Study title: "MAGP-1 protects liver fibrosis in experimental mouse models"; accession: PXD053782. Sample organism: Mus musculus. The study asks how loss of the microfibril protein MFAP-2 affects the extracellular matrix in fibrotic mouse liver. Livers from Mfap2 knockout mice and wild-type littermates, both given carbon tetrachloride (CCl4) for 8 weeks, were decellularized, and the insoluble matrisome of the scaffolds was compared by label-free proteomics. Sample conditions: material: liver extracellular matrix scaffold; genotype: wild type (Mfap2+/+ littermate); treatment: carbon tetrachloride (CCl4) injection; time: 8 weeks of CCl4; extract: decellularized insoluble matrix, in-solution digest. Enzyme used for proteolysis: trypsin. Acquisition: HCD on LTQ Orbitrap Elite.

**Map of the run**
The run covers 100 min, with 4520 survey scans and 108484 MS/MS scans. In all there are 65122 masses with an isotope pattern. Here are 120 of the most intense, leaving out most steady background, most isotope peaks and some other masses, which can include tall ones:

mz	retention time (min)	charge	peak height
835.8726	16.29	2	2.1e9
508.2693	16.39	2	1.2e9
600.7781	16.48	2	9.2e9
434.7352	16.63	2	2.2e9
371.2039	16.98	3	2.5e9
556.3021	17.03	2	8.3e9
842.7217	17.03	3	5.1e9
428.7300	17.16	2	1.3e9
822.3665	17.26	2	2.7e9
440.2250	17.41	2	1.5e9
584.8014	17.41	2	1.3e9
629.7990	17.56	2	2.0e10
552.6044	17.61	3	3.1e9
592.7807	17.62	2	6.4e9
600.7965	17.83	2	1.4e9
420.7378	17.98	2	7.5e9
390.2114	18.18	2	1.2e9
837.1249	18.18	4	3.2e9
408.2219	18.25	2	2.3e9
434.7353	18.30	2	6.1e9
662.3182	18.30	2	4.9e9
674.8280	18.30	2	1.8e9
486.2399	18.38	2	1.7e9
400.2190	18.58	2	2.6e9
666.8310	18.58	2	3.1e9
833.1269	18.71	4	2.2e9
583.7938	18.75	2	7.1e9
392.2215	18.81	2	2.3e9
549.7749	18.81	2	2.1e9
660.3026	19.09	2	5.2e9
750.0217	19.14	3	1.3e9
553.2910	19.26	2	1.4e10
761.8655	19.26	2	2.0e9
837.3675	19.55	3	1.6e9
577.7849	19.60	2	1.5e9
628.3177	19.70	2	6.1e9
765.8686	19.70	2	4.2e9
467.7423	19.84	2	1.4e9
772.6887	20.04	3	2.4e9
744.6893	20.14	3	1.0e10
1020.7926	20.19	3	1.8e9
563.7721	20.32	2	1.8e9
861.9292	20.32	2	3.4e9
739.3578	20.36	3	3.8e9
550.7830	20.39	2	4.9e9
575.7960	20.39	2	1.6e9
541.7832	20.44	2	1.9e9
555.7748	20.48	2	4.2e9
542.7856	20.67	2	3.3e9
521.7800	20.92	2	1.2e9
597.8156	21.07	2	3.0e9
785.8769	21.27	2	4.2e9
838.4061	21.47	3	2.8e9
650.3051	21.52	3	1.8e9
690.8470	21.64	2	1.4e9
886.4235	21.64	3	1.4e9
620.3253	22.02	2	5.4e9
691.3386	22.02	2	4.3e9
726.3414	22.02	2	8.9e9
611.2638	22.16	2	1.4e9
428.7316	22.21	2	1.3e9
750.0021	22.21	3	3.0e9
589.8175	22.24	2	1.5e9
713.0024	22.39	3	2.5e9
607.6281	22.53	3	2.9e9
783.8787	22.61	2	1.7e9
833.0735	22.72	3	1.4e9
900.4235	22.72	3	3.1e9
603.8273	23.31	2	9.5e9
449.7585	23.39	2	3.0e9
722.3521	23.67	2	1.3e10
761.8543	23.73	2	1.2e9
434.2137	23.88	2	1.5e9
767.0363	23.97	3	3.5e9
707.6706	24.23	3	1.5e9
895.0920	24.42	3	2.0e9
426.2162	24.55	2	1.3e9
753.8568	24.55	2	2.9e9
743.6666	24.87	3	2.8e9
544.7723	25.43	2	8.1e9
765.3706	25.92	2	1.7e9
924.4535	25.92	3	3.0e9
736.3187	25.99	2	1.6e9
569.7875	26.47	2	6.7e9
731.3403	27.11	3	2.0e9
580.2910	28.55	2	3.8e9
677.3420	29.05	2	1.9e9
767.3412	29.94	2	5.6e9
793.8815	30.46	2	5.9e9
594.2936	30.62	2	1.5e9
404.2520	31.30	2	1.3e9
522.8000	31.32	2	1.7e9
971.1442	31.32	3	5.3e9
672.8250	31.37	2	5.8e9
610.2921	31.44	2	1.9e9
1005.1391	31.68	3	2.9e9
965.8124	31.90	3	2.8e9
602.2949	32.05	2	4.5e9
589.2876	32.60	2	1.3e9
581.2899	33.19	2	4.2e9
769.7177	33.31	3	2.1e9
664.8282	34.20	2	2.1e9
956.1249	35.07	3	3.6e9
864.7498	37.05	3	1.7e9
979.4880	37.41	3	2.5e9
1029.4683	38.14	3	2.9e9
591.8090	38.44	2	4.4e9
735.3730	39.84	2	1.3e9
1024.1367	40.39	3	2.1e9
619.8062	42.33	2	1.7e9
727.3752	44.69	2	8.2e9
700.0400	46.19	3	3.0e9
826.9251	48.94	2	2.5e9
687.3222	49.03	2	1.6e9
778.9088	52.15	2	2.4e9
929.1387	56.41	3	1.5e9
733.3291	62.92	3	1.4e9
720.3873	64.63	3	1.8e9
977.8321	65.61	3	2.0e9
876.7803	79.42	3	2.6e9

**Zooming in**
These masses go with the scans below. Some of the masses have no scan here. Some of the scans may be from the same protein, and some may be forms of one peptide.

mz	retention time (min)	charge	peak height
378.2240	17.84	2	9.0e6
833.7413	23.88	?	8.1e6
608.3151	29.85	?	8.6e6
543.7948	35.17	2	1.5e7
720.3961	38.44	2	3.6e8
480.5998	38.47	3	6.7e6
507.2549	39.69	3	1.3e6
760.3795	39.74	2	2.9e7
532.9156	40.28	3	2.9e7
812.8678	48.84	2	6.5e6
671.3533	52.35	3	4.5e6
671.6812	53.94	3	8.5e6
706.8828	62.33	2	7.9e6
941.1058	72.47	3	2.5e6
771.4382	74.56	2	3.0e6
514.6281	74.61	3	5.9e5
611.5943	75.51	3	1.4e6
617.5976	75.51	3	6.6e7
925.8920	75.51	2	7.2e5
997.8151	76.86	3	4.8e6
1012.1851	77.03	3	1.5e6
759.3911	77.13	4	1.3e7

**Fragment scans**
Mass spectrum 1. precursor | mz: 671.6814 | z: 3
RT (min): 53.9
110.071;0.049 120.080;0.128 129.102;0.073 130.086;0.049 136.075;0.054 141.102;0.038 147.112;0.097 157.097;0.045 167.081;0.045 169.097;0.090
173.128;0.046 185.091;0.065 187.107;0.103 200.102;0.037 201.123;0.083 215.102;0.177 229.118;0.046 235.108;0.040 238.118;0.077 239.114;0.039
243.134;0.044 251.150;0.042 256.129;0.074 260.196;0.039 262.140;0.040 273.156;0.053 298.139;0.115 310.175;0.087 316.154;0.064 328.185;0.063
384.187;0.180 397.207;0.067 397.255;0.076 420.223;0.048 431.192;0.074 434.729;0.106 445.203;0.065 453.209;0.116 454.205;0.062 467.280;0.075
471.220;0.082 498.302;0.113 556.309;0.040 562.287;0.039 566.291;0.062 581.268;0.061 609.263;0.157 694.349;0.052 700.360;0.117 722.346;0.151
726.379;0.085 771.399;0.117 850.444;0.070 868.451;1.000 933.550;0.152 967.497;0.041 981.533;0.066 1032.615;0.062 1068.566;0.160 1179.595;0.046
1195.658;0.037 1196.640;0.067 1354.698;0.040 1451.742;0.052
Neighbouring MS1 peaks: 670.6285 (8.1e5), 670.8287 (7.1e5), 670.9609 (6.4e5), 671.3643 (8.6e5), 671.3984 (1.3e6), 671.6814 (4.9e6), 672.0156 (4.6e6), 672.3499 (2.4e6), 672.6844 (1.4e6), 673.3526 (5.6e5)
Sequence: VN(+0.98)LSFPSAQSLPASDTHLK
P(correct): 98%
Peak annotations: 110.071 (imm(H)); 120.080 (imm(F)); 129.102 (y1-H2O); 130.086 (y1-NH3); 141.102 (int. PA-CO); 147.112 (y1); 157.097 (int. PS-CO); 167.081 (int. PS-H2O); 169.097 (int. PA); 173.128 (int. LS-CO); 185.091 (int. PS); 187.107 (a2); 200.102 (int. AQ); 201.123 (int. LS); 215.102 (b2); 229.118 (int. N(+0.98)L); 235.108 (int. SF); 238.118 (int. PSA-H2O); 239.114 (int. TH); 251.150 (int. HL); 256.129 (int. PSA); 260.196 (y2); 310.175 (b3-H2O); 328.185 (b3); 384.187 (int. PSAQ); 397.207 (b4-H2O); 397.255 (y3); 434.729 (y8^2); 471.220 (int. PSAQS); 498.302 (y4); 562.287 (b5); 609.263 (int. PASDTH); 700.360 (y6); 726.379 (y14^2); 771.399 (y7); 850.444 (y8-H2O); 868.451 (y8); 981.533 (y9); 1068.566 (y10); 1179.595 (y11-NH3); 1354.698 (y13); 1451.742 (y14)

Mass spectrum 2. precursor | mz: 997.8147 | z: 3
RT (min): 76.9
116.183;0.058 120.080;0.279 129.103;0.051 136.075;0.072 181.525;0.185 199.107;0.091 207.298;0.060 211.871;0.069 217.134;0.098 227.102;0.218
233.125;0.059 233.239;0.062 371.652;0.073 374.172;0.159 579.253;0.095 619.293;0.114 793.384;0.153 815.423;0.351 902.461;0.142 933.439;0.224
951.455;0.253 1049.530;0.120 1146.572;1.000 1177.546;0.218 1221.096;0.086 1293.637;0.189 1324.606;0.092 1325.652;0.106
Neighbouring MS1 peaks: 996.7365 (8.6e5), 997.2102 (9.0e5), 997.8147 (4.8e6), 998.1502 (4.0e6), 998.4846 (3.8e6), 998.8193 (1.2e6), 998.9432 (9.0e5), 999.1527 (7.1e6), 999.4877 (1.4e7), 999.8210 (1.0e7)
Sequence: ATGPHDTLGTPEFLSSSFPFSPVGNLC(+57.02)R
P(correct): 90%
Peak annotations: 120.080 (imm(F)); 199.107 (int. TP); 227.102 (int. PE); 374.172 (int. PEF); 579.253 (b6); 619.293 (y5); 793.384 (b8); 815.423 (y7); 902.461 (y8); 933.439 (b10-H2O); 951.455 (b10); 1049.530 (y9); 1146.572 (y10); 1177.546 (b12); 1293.637 (y11); 1324.606 (b13)

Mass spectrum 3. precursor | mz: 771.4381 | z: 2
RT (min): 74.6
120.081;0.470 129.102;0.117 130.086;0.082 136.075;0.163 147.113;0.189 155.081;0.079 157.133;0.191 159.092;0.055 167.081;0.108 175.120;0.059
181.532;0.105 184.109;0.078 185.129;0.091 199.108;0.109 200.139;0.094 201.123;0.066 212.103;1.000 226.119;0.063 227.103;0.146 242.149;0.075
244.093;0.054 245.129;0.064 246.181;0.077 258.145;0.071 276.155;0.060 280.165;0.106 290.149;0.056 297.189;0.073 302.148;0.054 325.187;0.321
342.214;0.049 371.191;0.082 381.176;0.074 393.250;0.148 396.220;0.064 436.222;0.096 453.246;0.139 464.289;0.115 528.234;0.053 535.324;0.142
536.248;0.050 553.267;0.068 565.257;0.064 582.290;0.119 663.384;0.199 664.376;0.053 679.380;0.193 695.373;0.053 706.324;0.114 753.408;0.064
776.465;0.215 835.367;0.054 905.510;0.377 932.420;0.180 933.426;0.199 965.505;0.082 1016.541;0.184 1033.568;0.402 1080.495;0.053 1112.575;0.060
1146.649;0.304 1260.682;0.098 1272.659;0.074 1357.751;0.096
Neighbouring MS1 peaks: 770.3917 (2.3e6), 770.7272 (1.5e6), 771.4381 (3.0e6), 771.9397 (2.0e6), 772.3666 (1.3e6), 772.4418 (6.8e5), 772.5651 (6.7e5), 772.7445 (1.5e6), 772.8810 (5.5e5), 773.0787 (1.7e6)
Sequence: ALPNIQEIQAAFVK
P(correct): 99%
Peak annotations: 120.081 (imm(F)); 129.102 (y1-H2O); 130.086 (y1-NH3); 147.113 (y1); 157.133 (a2); 184.109 (int. PN-CO); 185.129 (b2); 212.103 (int. PN); 242.149 (int. IQ); 246.181 (y2); 290.149 (int. AAF); 325.187 (int. LPN); 371.191 (int. IQE); 393.250 (y3); 396.220 (b4); 453.246 (int. PNIQ); 464.289 (y4); 535.324 (y5); 582.290 (int. PNIQE); 663.384 (y6); 679.380 (y12^2); 695.373 (int. PNIQEI); 776.465 (y7); 905.510 (y8); 1016.541 (y9-NH3); 1033.568 (y9); 1146.649 (y10); 1260.682 (y11); 1357.751 (y12)

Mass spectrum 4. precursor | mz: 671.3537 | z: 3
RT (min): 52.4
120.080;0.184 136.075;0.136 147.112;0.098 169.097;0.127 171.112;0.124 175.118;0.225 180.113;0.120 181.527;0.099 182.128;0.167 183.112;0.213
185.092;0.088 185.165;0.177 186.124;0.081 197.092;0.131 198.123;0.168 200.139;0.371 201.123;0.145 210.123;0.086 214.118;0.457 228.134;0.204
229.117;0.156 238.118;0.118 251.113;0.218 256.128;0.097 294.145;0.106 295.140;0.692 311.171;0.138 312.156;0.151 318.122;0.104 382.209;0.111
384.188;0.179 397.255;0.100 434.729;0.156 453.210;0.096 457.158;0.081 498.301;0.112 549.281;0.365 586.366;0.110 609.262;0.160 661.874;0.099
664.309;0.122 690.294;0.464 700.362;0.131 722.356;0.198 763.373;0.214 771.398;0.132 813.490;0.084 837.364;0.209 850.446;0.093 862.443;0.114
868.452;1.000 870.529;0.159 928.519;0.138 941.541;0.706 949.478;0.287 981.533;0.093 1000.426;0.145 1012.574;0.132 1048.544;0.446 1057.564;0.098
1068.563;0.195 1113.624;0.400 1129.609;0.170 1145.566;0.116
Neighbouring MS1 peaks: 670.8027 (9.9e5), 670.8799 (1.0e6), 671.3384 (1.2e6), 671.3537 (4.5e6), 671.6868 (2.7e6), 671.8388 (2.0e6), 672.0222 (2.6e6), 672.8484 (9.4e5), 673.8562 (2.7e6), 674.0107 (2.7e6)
Compared with scan 1, this peptide measures about 0.98 Da lighter. Shared peaks include that scan's y3, y4, y6, y7, y8, y8^2, y9 and y10. Shifted by that mass: that scan's b2 to 214.118.
Sequence: VNLSFPSAQSLPASDTHLK
P(correct): 99%
Peak annotations: 120.080 (imm(F)); 147.112 (y1); 186.124 (a2); 197.092 (b2-NH3); 214.118 (b2); 238.118 (int. PSA-H2O); 256.128 (int. PSA); 384.188 (int. PSAQ); 397.255 (y3); 434.729 (y8^2); 498.301 (y4); 609.262 (int. PASDTH); 700.362 (y6); 771.398 (y7); 850.446 (y8-H2O); 868.452 (y8); 981.533 (y9); 1068.563 (y10)

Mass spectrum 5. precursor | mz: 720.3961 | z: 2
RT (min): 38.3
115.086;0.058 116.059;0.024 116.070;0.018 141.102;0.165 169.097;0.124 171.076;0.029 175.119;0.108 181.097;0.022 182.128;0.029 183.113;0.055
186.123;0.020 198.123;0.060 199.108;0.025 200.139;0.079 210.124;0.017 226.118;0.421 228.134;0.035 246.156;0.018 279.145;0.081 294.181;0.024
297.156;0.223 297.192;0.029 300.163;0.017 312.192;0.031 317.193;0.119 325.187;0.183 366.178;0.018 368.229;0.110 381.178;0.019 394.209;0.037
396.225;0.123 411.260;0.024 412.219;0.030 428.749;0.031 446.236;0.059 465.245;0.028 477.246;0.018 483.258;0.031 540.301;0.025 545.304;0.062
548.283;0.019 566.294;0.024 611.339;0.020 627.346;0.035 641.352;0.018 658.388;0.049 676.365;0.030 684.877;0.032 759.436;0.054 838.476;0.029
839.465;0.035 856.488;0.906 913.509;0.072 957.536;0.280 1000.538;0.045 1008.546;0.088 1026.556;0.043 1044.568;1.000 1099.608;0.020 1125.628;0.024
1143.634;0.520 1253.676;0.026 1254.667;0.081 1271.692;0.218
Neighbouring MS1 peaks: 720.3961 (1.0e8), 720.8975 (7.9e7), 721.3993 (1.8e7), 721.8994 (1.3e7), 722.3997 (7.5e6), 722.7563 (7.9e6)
Sequence: APQVSTPTLVEAAR
P(correct): 99%
Peak annotations: 141.102 (a2); 169.097 (b2); 175.119 (y1); 181.097 (int. TP-H2O); 198.123 (int. PQ-CO); 199.108 (int. TP); 200.139 (int. QV-CO); 226.118 (int. PQ); 228.134 (int. QV); 246.156 (y2); 279.145 (b3-H2O); 294.181 (int. PTL-H2O); 297.156 (b3); 300.163 (y3-NH3); 312.192 (int. PTL); 317.193 (y3); 325.187 (int. PQV); 368.229 (a4); 396.225 (b4); 411.260 (int. PTLV); 412.219 (int. PQVS); 428.749 (y8^2); 446.236 (y4); 465.245 (b5-H2O); 483.258 (b5); 540.301 (int. PTLVE); 545.304 (y5); 566.294 (b6-H2O); 611.339 (int. PTLVEA); 627.346 (y12-H2O^2); 658.388 (y6); 676.365 (y13-NH3^2); 684.877 (y13^2); 759.436 (y7); 838.476 (y8-H2O); 839.465 (y8-NH3); 856.488 (y8); 957.536 (y9); 1026.556 (y10-H2O); 1044.568 (y10); 1125.628 (y11-H2O); 1143.634 (y11); 1253.676 (y12-H2O); 1254.667 (y12-NH3); 1271.692 (y12)

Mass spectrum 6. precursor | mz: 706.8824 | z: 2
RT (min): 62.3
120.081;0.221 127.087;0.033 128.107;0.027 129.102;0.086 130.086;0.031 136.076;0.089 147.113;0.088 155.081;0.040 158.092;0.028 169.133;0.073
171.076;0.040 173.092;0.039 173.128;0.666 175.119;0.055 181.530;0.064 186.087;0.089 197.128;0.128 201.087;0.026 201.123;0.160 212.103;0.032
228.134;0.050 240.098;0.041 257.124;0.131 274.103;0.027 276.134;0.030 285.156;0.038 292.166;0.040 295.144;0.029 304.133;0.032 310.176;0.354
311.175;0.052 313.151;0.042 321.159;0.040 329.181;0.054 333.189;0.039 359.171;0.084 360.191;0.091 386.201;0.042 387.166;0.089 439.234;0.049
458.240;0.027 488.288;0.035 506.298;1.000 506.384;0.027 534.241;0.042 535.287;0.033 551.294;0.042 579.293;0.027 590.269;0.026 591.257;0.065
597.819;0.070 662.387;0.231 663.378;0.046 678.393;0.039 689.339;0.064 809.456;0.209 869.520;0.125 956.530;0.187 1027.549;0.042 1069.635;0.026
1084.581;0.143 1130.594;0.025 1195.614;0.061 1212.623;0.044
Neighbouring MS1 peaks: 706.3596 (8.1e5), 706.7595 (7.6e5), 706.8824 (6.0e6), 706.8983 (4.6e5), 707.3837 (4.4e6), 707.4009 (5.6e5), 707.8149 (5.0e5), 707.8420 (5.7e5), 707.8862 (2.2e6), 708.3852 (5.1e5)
Sequence: TVQGAFFGVPVYK
P(correct): 99%
Peak annotations: 120.081 (imm(F)); 129.102 (y1-H2O); 130.086 (y1-NH3); 136.076 (imm(Y)); 147.113 (y1); 158.092 (int. QG-CO); 169.133 (int. VP-CO); 173.128 (a2); 186.087 (int. QG); 197.128 (int. VP); 201.123 (b2); 228.134 (int. VQ); 257.124 (int. QGA); 276.134 (int. GAF); 285.156 (int. VQG); 292.166 (y2-H2O); 295.144 (int. FF); 310.176 (y2); 329.181 (b3); 360.191 (int. PVY); 386.201 (b4); 439.234 (b5-H2O); 488.288 (y4-H2O); 506.298 (y4); 662.387 (y6); 809.456 (y7); 956.530 (y8); 1084.581 (y10); 1195.614 (y11-NH3)

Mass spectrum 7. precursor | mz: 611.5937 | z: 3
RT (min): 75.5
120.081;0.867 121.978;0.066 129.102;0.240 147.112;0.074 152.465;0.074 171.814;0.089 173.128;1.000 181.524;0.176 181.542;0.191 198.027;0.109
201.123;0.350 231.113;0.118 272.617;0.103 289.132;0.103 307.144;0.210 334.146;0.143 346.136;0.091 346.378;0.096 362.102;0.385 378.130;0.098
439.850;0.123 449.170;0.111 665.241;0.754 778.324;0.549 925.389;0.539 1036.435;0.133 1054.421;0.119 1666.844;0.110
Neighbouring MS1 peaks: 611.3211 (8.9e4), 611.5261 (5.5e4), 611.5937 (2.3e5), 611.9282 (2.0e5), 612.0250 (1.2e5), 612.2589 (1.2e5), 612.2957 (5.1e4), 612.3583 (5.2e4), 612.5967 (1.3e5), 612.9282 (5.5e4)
Sequence: TVMDDFAQFLDT(-18.01)C(+57.02)C(+57.02)K
P(correct): 20%
Other candidates: TVMDDFAQFLD(-18.01)TC(+57.02)C(+57.02)K (prob. 20%)
Same sequence; the site is what is uncertain.
Peak annotations (top candidate): 120.081 (imm(F)); 129.102 (y1-H2O); 147.112 (y1); 173.128 (a2); 201.123 (b2); 289.132 (y2-H2O); 307.144 (y2); 362.102 (int. MDD); 378.130 (int. DDF); 449.170 (int. DDFA); 665.241 (y5); 778.324 (y6); 925.389 (y7); 1036.435 (y8-NH3)

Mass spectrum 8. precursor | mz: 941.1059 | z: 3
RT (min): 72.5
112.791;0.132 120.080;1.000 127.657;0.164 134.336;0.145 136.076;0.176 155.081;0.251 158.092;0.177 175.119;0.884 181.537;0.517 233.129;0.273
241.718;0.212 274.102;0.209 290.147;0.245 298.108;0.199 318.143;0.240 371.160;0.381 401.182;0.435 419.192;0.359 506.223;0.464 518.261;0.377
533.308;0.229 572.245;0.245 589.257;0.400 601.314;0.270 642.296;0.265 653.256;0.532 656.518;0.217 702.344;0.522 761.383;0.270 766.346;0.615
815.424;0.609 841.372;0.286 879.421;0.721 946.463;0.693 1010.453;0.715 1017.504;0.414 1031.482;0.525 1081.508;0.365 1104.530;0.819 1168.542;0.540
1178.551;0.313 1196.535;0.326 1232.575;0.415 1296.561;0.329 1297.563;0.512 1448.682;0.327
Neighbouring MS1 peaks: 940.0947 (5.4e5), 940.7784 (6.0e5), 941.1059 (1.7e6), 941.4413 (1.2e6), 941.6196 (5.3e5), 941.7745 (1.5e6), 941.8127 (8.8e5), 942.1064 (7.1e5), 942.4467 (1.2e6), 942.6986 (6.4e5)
Sequence: PYGTVTAANSSFLTDGASAMLIM(+15.99)SEDR
P(correct): 99%
Peak annotations: 120.080 (imm(F)); 136.076 (imm(Y)); 158.092 (y1-NH3); 175.119 (y1); 233.129 (a2); 274.102 (int. TDG); 290.147 (y2); 318.143 (b3); 401.182 (b4-H2O); 419.192 (b4); 506.223 (y4); 518.261 (b5); 589.257 (y5-CH4SO); 653.256 (y5); 702.344 (y6-CH4SO); 761.383 (b8); 766.346 (y6); 815.424 (y7-CH4SO); 879.421 (y7); 946.463 (y8-CH4SO); 1010.453 (y8); 1017.504 (y9-CH4SO); 1031.482 (b11-H2O); 1081.508 (y9); 1104.530 (y10-CH4SO); 1168.542 (y10); 1178.551 (b12-H2O); 1196.535 (b12)

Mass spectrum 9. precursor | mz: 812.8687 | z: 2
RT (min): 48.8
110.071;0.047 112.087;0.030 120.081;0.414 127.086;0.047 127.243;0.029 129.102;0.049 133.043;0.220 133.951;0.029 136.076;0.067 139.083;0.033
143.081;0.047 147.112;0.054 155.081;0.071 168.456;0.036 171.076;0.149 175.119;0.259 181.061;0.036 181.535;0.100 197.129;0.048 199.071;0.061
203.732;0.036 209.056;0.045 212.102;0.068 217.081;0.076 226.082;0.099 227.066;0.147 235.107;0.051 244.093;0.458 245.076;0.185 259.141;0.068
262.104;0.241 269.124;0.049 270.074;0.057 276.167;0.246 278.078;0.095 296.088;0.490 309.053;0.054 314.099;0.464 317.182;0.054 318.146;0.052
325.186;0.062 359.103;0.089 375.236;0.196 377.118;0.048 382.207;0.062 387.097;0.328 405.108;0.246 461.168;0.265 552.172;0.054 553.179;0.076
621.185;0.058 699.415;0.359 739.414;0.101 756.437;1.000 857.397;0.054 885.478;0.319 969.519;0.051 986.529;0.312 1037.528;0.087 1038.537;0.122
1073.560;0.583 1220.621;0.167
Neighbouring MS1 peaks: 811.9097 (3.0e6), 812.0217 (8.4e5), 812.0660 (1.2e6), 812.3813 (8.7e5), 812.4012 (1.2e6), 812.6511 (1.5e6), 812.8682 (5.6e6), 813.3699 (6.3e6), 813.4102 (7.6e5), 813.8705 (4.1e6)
Sequence: (+27.99)-DTC(+57.02)FSTEGPNLVTR
P(correct): 80%
Other candidates: DT(+27.99)C(+57.02)FSTEGPNLVTR (prob. 10%)
Same sequence; the site is what is uncertain.
Peak annotations (top candidate): 112.087 (imm(R-NH3)); 120.081 (imm(F)); 127.086 (int. GP-CO); 133.043 (imm(C(cam))); 155.081 (int. GP); 175.119 (y1); 212.102 (int. PN); 217.081 (a2); 227.066 (b2-H2O); 235.107 (int. FS); 245.076 (b2); 259.141 (y2-NH3); 269.124 (int. GPN); 276.167 (y2); 325.186 (int. PNL); 375.236 (y3); 382.207 (int. GPNL); 387.097 (b3-H2O); 405.108 (b3); 552.172 (b4); 699.415 (y6); 739.414 (y7-NH3); 756.437 (y7); 885.478 (y8); 986.529 (y9); 1073.560 (y10); 1220.621 (y11)

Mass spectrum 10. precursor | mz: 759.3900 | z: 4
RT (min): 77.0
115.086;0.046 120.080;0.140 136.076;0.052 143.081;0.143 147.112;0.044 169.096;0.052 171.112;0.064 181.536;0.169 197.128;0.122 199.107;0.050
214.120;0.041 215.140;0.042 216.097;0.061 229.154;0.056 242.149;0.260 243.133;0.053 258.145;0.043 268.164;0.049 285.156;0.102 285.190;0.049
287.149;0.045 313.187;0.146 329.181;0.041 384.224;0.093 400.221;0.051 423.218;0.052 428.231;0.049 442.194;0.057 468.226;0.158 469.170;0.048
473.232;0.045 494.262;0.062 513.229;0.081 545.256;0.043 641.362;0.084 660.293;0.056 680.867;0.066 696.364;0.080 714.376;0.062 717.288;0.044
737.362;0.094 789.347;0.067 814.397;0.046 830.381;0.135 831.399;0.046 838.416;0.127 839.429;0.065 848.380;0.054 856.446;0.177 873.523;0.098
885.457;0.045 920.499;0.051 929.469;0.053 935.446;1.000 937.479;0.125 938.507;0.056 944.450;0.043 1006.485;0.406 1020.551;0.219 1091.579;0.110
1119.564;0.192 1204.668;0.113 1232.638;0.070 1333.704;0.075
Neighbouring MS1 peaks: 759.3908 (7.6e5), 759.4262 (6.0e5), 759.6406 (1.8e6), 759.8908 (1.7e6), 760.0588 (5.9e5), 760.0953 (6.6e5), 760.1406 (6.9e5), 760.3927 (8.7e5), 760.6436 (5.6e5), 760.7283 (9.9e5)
Sequence: AAVAASGLNTVLEGDGQFTLLAPTNEAFEK
P(correct): 90%
Peak annotations: 115.086 (a2); 120.080 (imm(F)); 143.081 (b2); 147.112 (y1); 169.096 (int. AP); 171.112 (int. AV); 197.128 (int. TL-H2O); 199.107 (int. PT); 215.140 (int. TL); 216.097 (int. NT); 242.149 (b3); 243.133 (int. LE); 258.145 (y2-H2O); 285.156 (int. GLN); 285.190 (a4); 313.187 (b4); 329.181 (int. LNT); 384.224 (b5); 423.218 (y3); 442.194 (int. PTNE); 468.226 (y8^2); 494.262 (y4); 513.229 (int. PTNEA); 641.362 (b8); 660.293 (int. PTNEAF); 839.429 (b10-NH3); 856.446 (b10); 935.446 (y8); 1006.485 (y9); 1119.564 (y10); 1232.638 (y11); 1333.704 (y12)

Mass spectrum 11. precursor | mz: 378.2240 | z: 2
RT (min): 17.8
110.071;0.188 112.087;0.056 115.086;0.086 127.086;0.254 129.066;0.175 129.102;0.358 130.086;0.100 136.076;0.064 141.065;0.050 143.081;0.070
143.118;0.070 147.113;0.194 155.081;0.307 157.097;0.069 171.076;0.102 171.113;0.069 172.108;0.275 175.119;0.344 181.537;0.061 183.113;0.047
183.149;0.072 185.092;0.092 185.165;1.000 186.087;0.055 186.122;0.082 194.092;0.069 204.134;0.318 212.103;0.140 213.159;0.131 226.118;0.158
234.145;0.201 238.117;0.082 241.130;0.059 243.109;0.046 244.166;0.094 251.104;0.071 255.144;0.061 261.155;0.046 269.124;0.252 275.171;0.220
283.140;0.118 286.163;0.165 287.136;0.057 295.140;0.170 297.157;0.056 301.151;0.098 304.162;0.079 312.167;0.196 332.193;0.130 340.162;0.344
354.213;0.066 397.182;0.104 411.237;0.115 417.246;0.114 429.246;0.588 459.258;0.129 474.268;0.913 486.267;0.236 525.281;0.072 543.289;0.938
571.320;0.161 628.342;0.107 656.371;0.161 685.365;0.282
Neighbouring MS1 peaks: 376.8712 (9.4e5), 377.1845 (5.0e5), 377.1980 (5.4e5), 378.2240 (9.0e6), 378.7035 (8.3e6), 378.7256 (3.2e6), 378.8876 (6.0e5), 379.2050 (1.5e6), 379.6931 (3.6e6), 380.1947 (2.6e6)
Sequence: VLGPNQK
P(correct): 95%
Peak annotations: 129.102 (y1-H2O); 130.086 (y1-NH3); 147.113 (y1); 185.165 (a2); 213.159 (b2); 269.124 (int. GPN); 275.171 (y2); 340.162 (int. PNQ); 397.182 (int. GPNQ); 486.267 (y4); 543.289 (y5); 656.371 (y6)

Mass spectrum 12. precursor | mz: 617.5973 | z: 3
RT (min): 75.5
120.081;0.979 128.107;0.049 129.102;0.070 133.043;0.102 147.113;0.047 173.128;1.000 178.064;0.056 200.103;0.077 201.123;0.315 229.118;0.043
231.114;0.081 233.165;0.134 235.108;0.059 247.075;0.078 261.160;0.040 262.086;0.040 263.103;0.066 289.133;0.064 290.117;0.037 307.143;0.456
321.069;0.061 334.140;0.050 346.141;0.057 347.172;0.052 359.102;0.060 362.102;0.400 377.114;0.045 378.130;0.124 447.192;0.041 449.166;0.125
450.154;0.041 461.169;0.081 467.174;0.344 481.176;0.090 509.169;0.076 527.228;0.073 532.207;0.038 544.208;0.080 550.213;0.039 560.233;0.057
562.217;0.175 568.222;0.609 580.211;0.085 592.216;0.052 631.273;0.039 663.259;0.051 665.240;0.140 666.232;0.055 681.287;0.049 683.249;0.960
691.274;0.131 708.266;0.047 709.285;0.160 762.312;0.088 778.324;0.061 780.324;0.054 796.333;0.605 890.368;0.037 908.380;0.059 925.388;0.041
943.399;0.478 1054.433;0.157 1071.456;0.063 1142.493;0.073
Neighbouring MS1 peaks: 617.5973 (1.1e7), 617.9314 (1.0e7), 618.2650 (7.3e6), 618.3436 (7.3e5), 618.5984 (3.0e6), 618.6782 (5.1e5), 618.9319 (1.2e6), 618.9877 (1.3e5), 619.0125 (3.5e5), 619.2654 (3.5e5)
Sequence: TVMDDFAQFLDTC(+57.02)C(+57.02)K
P(correct): 99%
Peak annotations: 120.081 (imm(F)); 129.102 (y1-H2O); 133.043 (imm(C(cam))); 147.113 (y1); 173.128 (a2); 200.103 (int. AQ); 201.123 (b2); 229.118 (int. LD); 233.165 (int. FL-CO); 235.108 (int. DF-CO); 247.075 (int. MD); 261.160 (int. FL); 262.086 (int. TC(+57.02)); 263.103 (int. DF); 289.133 (y2-H2O); 290.117 (y2-NH3); 307.143 (y2); 321.069 (int. C(+57.02)C(+57.02)); 334.140 (int. DFA); 346.141 (int. VMD); 347.172 (int. FAQ); 359.102 (int. DTC(+57.02)-H2O); 362.102 (int. MDD); 377.114 (int. DTC(+57.02)); 378.130 (int. DDF); 447.192 (b4); 449.166 (y3-H2O); 461.169 (int. VMDD); 467.174 (y3); 509.169 (int. MDDF); 527.228 (y8-H2O^2); 544.208 (b5-H2O); 550.213 (y4-H2O); 562.217 (b5); 568.222 (y4); 665.240 (y5-H2O); 681.287 (a6); 683.249 (y5); 691.274 (b6-H2O); 709.285 (b6); 762.312 (b7-H2O); 778.324 (y6-H2O); 780.324 (b7); 796.333 (y6); 890.368 (b8-H2O); 908.380 (b8); 925.388 (y7-H2O); 943.399 (y7); 1054.433 (y8-NH3); 1071.456 (y8); 1142.493 (y9)

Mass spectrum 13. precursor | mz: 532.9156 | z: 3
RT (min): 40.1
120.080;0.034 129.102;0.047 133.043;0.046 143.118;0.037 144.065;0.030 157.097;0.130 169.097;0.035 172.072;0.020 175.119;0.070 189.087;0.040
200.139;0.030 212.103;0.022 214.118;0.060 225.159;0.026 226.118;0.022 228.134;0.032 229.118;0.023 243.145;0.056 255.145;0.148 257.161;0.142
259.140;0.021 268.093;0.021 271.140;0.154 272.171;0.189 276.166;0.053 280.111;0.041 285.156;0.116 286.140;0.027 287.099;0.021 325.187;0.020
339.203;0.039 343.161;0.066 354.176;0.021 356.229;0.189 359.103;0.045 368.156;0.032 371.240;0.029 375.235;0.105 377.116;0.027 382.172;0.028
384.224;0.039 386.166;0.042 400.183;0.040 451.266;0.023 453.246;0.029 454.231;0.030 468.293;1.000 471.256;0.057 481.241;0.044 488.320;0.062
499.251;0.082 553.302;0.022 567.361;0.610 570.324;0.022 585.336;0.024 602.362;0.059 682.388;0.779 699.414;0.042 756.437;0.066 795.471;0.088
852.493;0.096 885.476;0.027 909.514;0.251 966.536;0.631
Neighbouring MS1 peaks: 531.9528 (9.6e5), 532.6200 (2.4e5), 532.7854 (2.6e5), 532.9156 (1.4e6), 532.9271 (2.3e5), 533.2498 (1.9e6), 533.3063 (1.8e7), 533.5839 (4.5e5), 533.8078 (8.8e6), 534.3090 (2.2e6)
Sequence: DTC(+57.02)FSTEGPNLVTR
P(correct): 99%
Peak annotations: 120.080 (imm(F)); 133.043 (imm(C(cam))); 175.119 (y1); 189.087 (a2); 259.140 (y2-NH3); 276.166 (y2); 325.187 (int. PNL); 359.103 (b3-H2O); 375.235 (y3); 377.116 (b3); 488.320 (y4); 585.336 (y5-NH3); 602.362 (y5); 682.388 (y6-NH3); 699.414 (y6); 756.437 (y7); 885.476 (y8)
Likely co-fragmented peptide: VGGGIDVPVPR/2 at m/z 533.31, with 157.097 (b2); 214.118 (b3); 271.140 (b4); 272.171 (y2); 371.240 (y3); 384.224 (b5); 468.293 (y4); 499.251 (b6); 567.361 (y5); 795.471 (y7); 852.493 (y8); 909.514 (y9); 966.536 (y10)

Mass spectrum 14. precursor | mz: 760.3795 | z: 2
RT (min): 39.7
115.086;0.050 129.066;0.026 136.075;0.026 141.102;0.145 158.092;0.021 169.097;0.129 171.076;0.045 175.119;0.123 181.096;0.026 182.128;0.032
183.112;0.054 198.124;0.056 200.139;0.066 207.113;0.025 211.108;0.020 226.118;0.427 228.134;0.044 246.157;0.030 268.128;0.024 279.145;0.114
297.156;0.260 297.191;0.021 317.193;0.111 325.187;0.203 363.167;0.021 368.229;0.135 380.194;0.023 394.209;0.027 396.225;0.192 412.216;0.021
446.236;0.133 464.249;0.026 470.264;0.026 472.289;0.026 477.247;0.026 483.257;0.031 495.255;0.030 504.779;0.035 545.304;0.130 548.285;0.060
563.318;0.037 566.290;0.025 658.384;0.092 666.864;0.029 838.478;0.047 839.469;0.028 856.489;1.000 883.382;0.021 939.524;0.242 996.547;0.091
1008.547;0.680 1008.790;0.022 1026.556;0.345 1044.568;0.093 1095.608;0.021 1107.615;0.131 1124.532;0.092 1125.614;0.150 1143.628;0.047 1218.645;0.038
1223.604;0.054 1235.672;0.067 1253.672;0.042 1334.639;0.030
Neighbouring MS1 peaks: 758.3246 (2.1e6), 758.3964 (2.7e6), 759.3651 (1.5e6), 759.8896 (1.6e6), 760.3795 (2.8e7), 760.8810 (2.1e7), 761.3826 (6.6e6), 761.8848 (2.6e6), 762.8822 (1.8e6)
Relative to scan 5, this peptide measures about 79.97 Da heavier. Recurring here: that scan's b5, y1, y2, y3, y4, y5, y6 and y8. Shifted by that mass: that scan's y10 to 1124.532, y11 to 1223.604.
Sequence: APQVST(+79.97)PTLVEAAR
P(correct): 99%
Peak annotations: 141.102 (a2); 158.092 (y1-NH3); 169.097 (b2); 175.119 (y1); 198.124 (int. PQ-CO); 200.139 (int. QV-CO); 226.118 (int. PQ); 228.134 (int. QV); 246.157 (y2); 279.145 (b3-H2O); 297.156 (b3); 317.193 (y3); 325.187 (int. PQV); 368.229 (a4); 396.225 (b4); 412.216 (int. PQVS); 446.236 (y4); 470.264 (y9-H3PO4^2); 483.257 (b5); 545.304 (y5); 563.318 (y11-H3PO4^2); 566.290 (b6-H3PO4); 658.384 (y6); 838.478 (y8-H2O); 839.469 (y8-NH3); 856.489 (y8); 939.524 (y9-H3PO4); 1026.556 (y10-H3PO4); 1124.532 (y10); 1125.614 (y11-H3PO4); 1223.604 (y11); 1253.672 (y12-H3PO4); 1334.639 (y12-NH3)

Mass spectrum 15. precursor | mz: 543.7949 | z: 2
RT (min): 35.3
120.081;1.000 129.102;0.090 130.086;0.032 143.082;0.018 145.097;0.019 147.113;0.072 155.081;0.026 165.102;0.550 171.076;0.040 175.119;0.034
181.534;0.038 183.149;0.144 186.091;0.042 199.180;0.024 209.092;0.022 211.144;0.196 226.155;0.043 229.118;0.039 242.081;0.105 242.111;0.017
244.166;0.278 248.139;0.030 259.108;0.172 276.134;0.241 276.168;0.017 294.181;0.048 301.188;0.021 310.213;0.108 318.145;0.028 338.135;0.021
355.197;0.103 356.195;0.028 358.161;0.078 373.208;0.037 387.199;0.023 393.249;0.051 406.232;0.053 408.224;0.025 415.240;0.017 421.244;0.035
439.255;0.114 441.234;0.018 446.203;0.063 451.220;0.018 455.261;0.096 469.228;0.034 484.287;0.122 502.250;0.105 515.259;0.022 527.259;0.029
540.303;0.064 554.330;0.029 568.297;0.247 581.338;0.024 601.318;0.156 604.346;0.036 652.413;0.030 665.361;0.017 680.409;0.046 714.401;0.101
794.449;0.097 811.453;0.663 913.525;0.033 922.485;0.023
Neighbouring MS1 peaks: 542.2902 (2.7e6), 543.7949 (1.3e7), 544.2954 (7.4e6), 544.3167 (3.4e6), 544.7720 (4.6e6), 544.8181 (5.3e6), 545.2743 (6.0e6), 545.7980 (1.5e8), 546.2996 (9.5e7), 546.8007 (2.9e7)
Sequence: FQPLVEEPK
P(correct): 99%
Peak annotations: 120.081 (imm(F)); 129.102 (y1-H2O); 130.086 (y1-NH3); 147.113 (y1); 183.149 (int. PL-CO); 211.144 (int. PL); 226.155 (y2-H2O); 229.118 (int. VE); 244.166 (y2); 248.139 (a2); 259.108 (b2-NH3); 276.134 (b2); 310.213 (int. PLV); 355.197 (y3-H2O); 358.161 (int. VEE); 373.208 (y3); 406.232 (y7^2); 439.255 (int. PLVE); 502.250 (y4); 568.297 (int. PLVEE); 601.318 (y5); 714.401 (y6); 811.453 (y7); 922.485 (y8-NH3)

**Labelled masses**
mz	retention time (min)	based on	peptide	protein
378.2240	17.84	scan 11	VLGPNQK	Mtmr10
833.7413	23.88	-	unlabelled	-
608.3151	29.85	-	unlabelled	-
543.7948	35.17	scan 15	FQPLVEEPK	Alb
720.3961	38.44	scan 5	APQVSTPTLVEAAR	Alb
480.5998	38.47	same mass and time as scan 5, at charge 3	APQVSTPTLVEAAR	Alb
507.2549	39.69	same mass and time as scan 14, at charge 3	APQVST(+79.97)PTLVEAAR	Alb
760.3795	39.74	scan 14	APQVST(+79.97)PTLVEAAR	Alb
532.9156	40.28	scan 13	DTC(+57.02)FSTEGPNLVTR	Alb
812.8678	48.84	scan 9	(+27.99)-DTC(+57.02)FSTEGPNLVTR (site uncertain)	Alb
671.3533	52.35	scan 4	VNLSFPSAQSLPASDTHLK	Pzp
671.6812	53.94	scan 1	VN(+0.98)LSFPSAQSLPASDTHLK	Pzp
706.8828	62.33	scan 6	TVQGAFFGVPVYK	Pzp
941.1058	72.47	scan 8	PYGTVTAANSSFLTDGASAMLIM(+15.99)SEDR	Hadhb
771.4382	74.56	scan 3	ALPNIQEIQAAFVK	Mtmr10
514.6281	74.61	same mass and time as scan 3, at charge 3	ALPNIQEIQAAFVK	Mtmr10
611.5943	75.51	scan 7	TVMDDFAQFLDT(-18.01)C(+57.02)C(+57.02)K (only a guess)	Alb, if the peptide is right
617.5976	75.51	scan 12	TVMDDFAQFLDTC(+57.02)C(+57.02)K	Alb
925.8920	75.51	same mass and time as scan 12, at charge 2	TVMDDFAQFLDTC(+57.02)C(+57.02)K	Alb
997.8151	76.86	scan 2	ATGPHDTLGTPEFLSSSFPFSPVGNLC(+57.02)R	Mtmr10
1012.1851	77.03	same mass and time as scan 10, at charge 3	AAVAASGLNTVLEGDGQFTLLAPTNEAFEK	Tgfbi
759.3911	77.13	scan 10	AAVAASGLNTVLEGDGQFTLLAPTNEAFEK	Tgfbi

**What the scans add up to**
- Scans 1, 4 and 6: 2 peptides of Pregnancy zone protein (Pzp, Q61838). These scans cover residues 567-585 and 625-637 of its 1495 residues.
- Scans 2, 3 and 11: 3 peptides of Myotubularin-related protein 10 (Mtmr10, Q7TPM9). These scans cover residues 120-126, 331-344 and 716-743 of its 771 residues.
- Scans 5, 9, 12, 13, 14 and 15: 4 peptides of Albumin (Alb, P07724). These scans cover residues 401-409, 439-452, 570-584 and 589-602 of its 608 residues. Scan 7 may belong here too.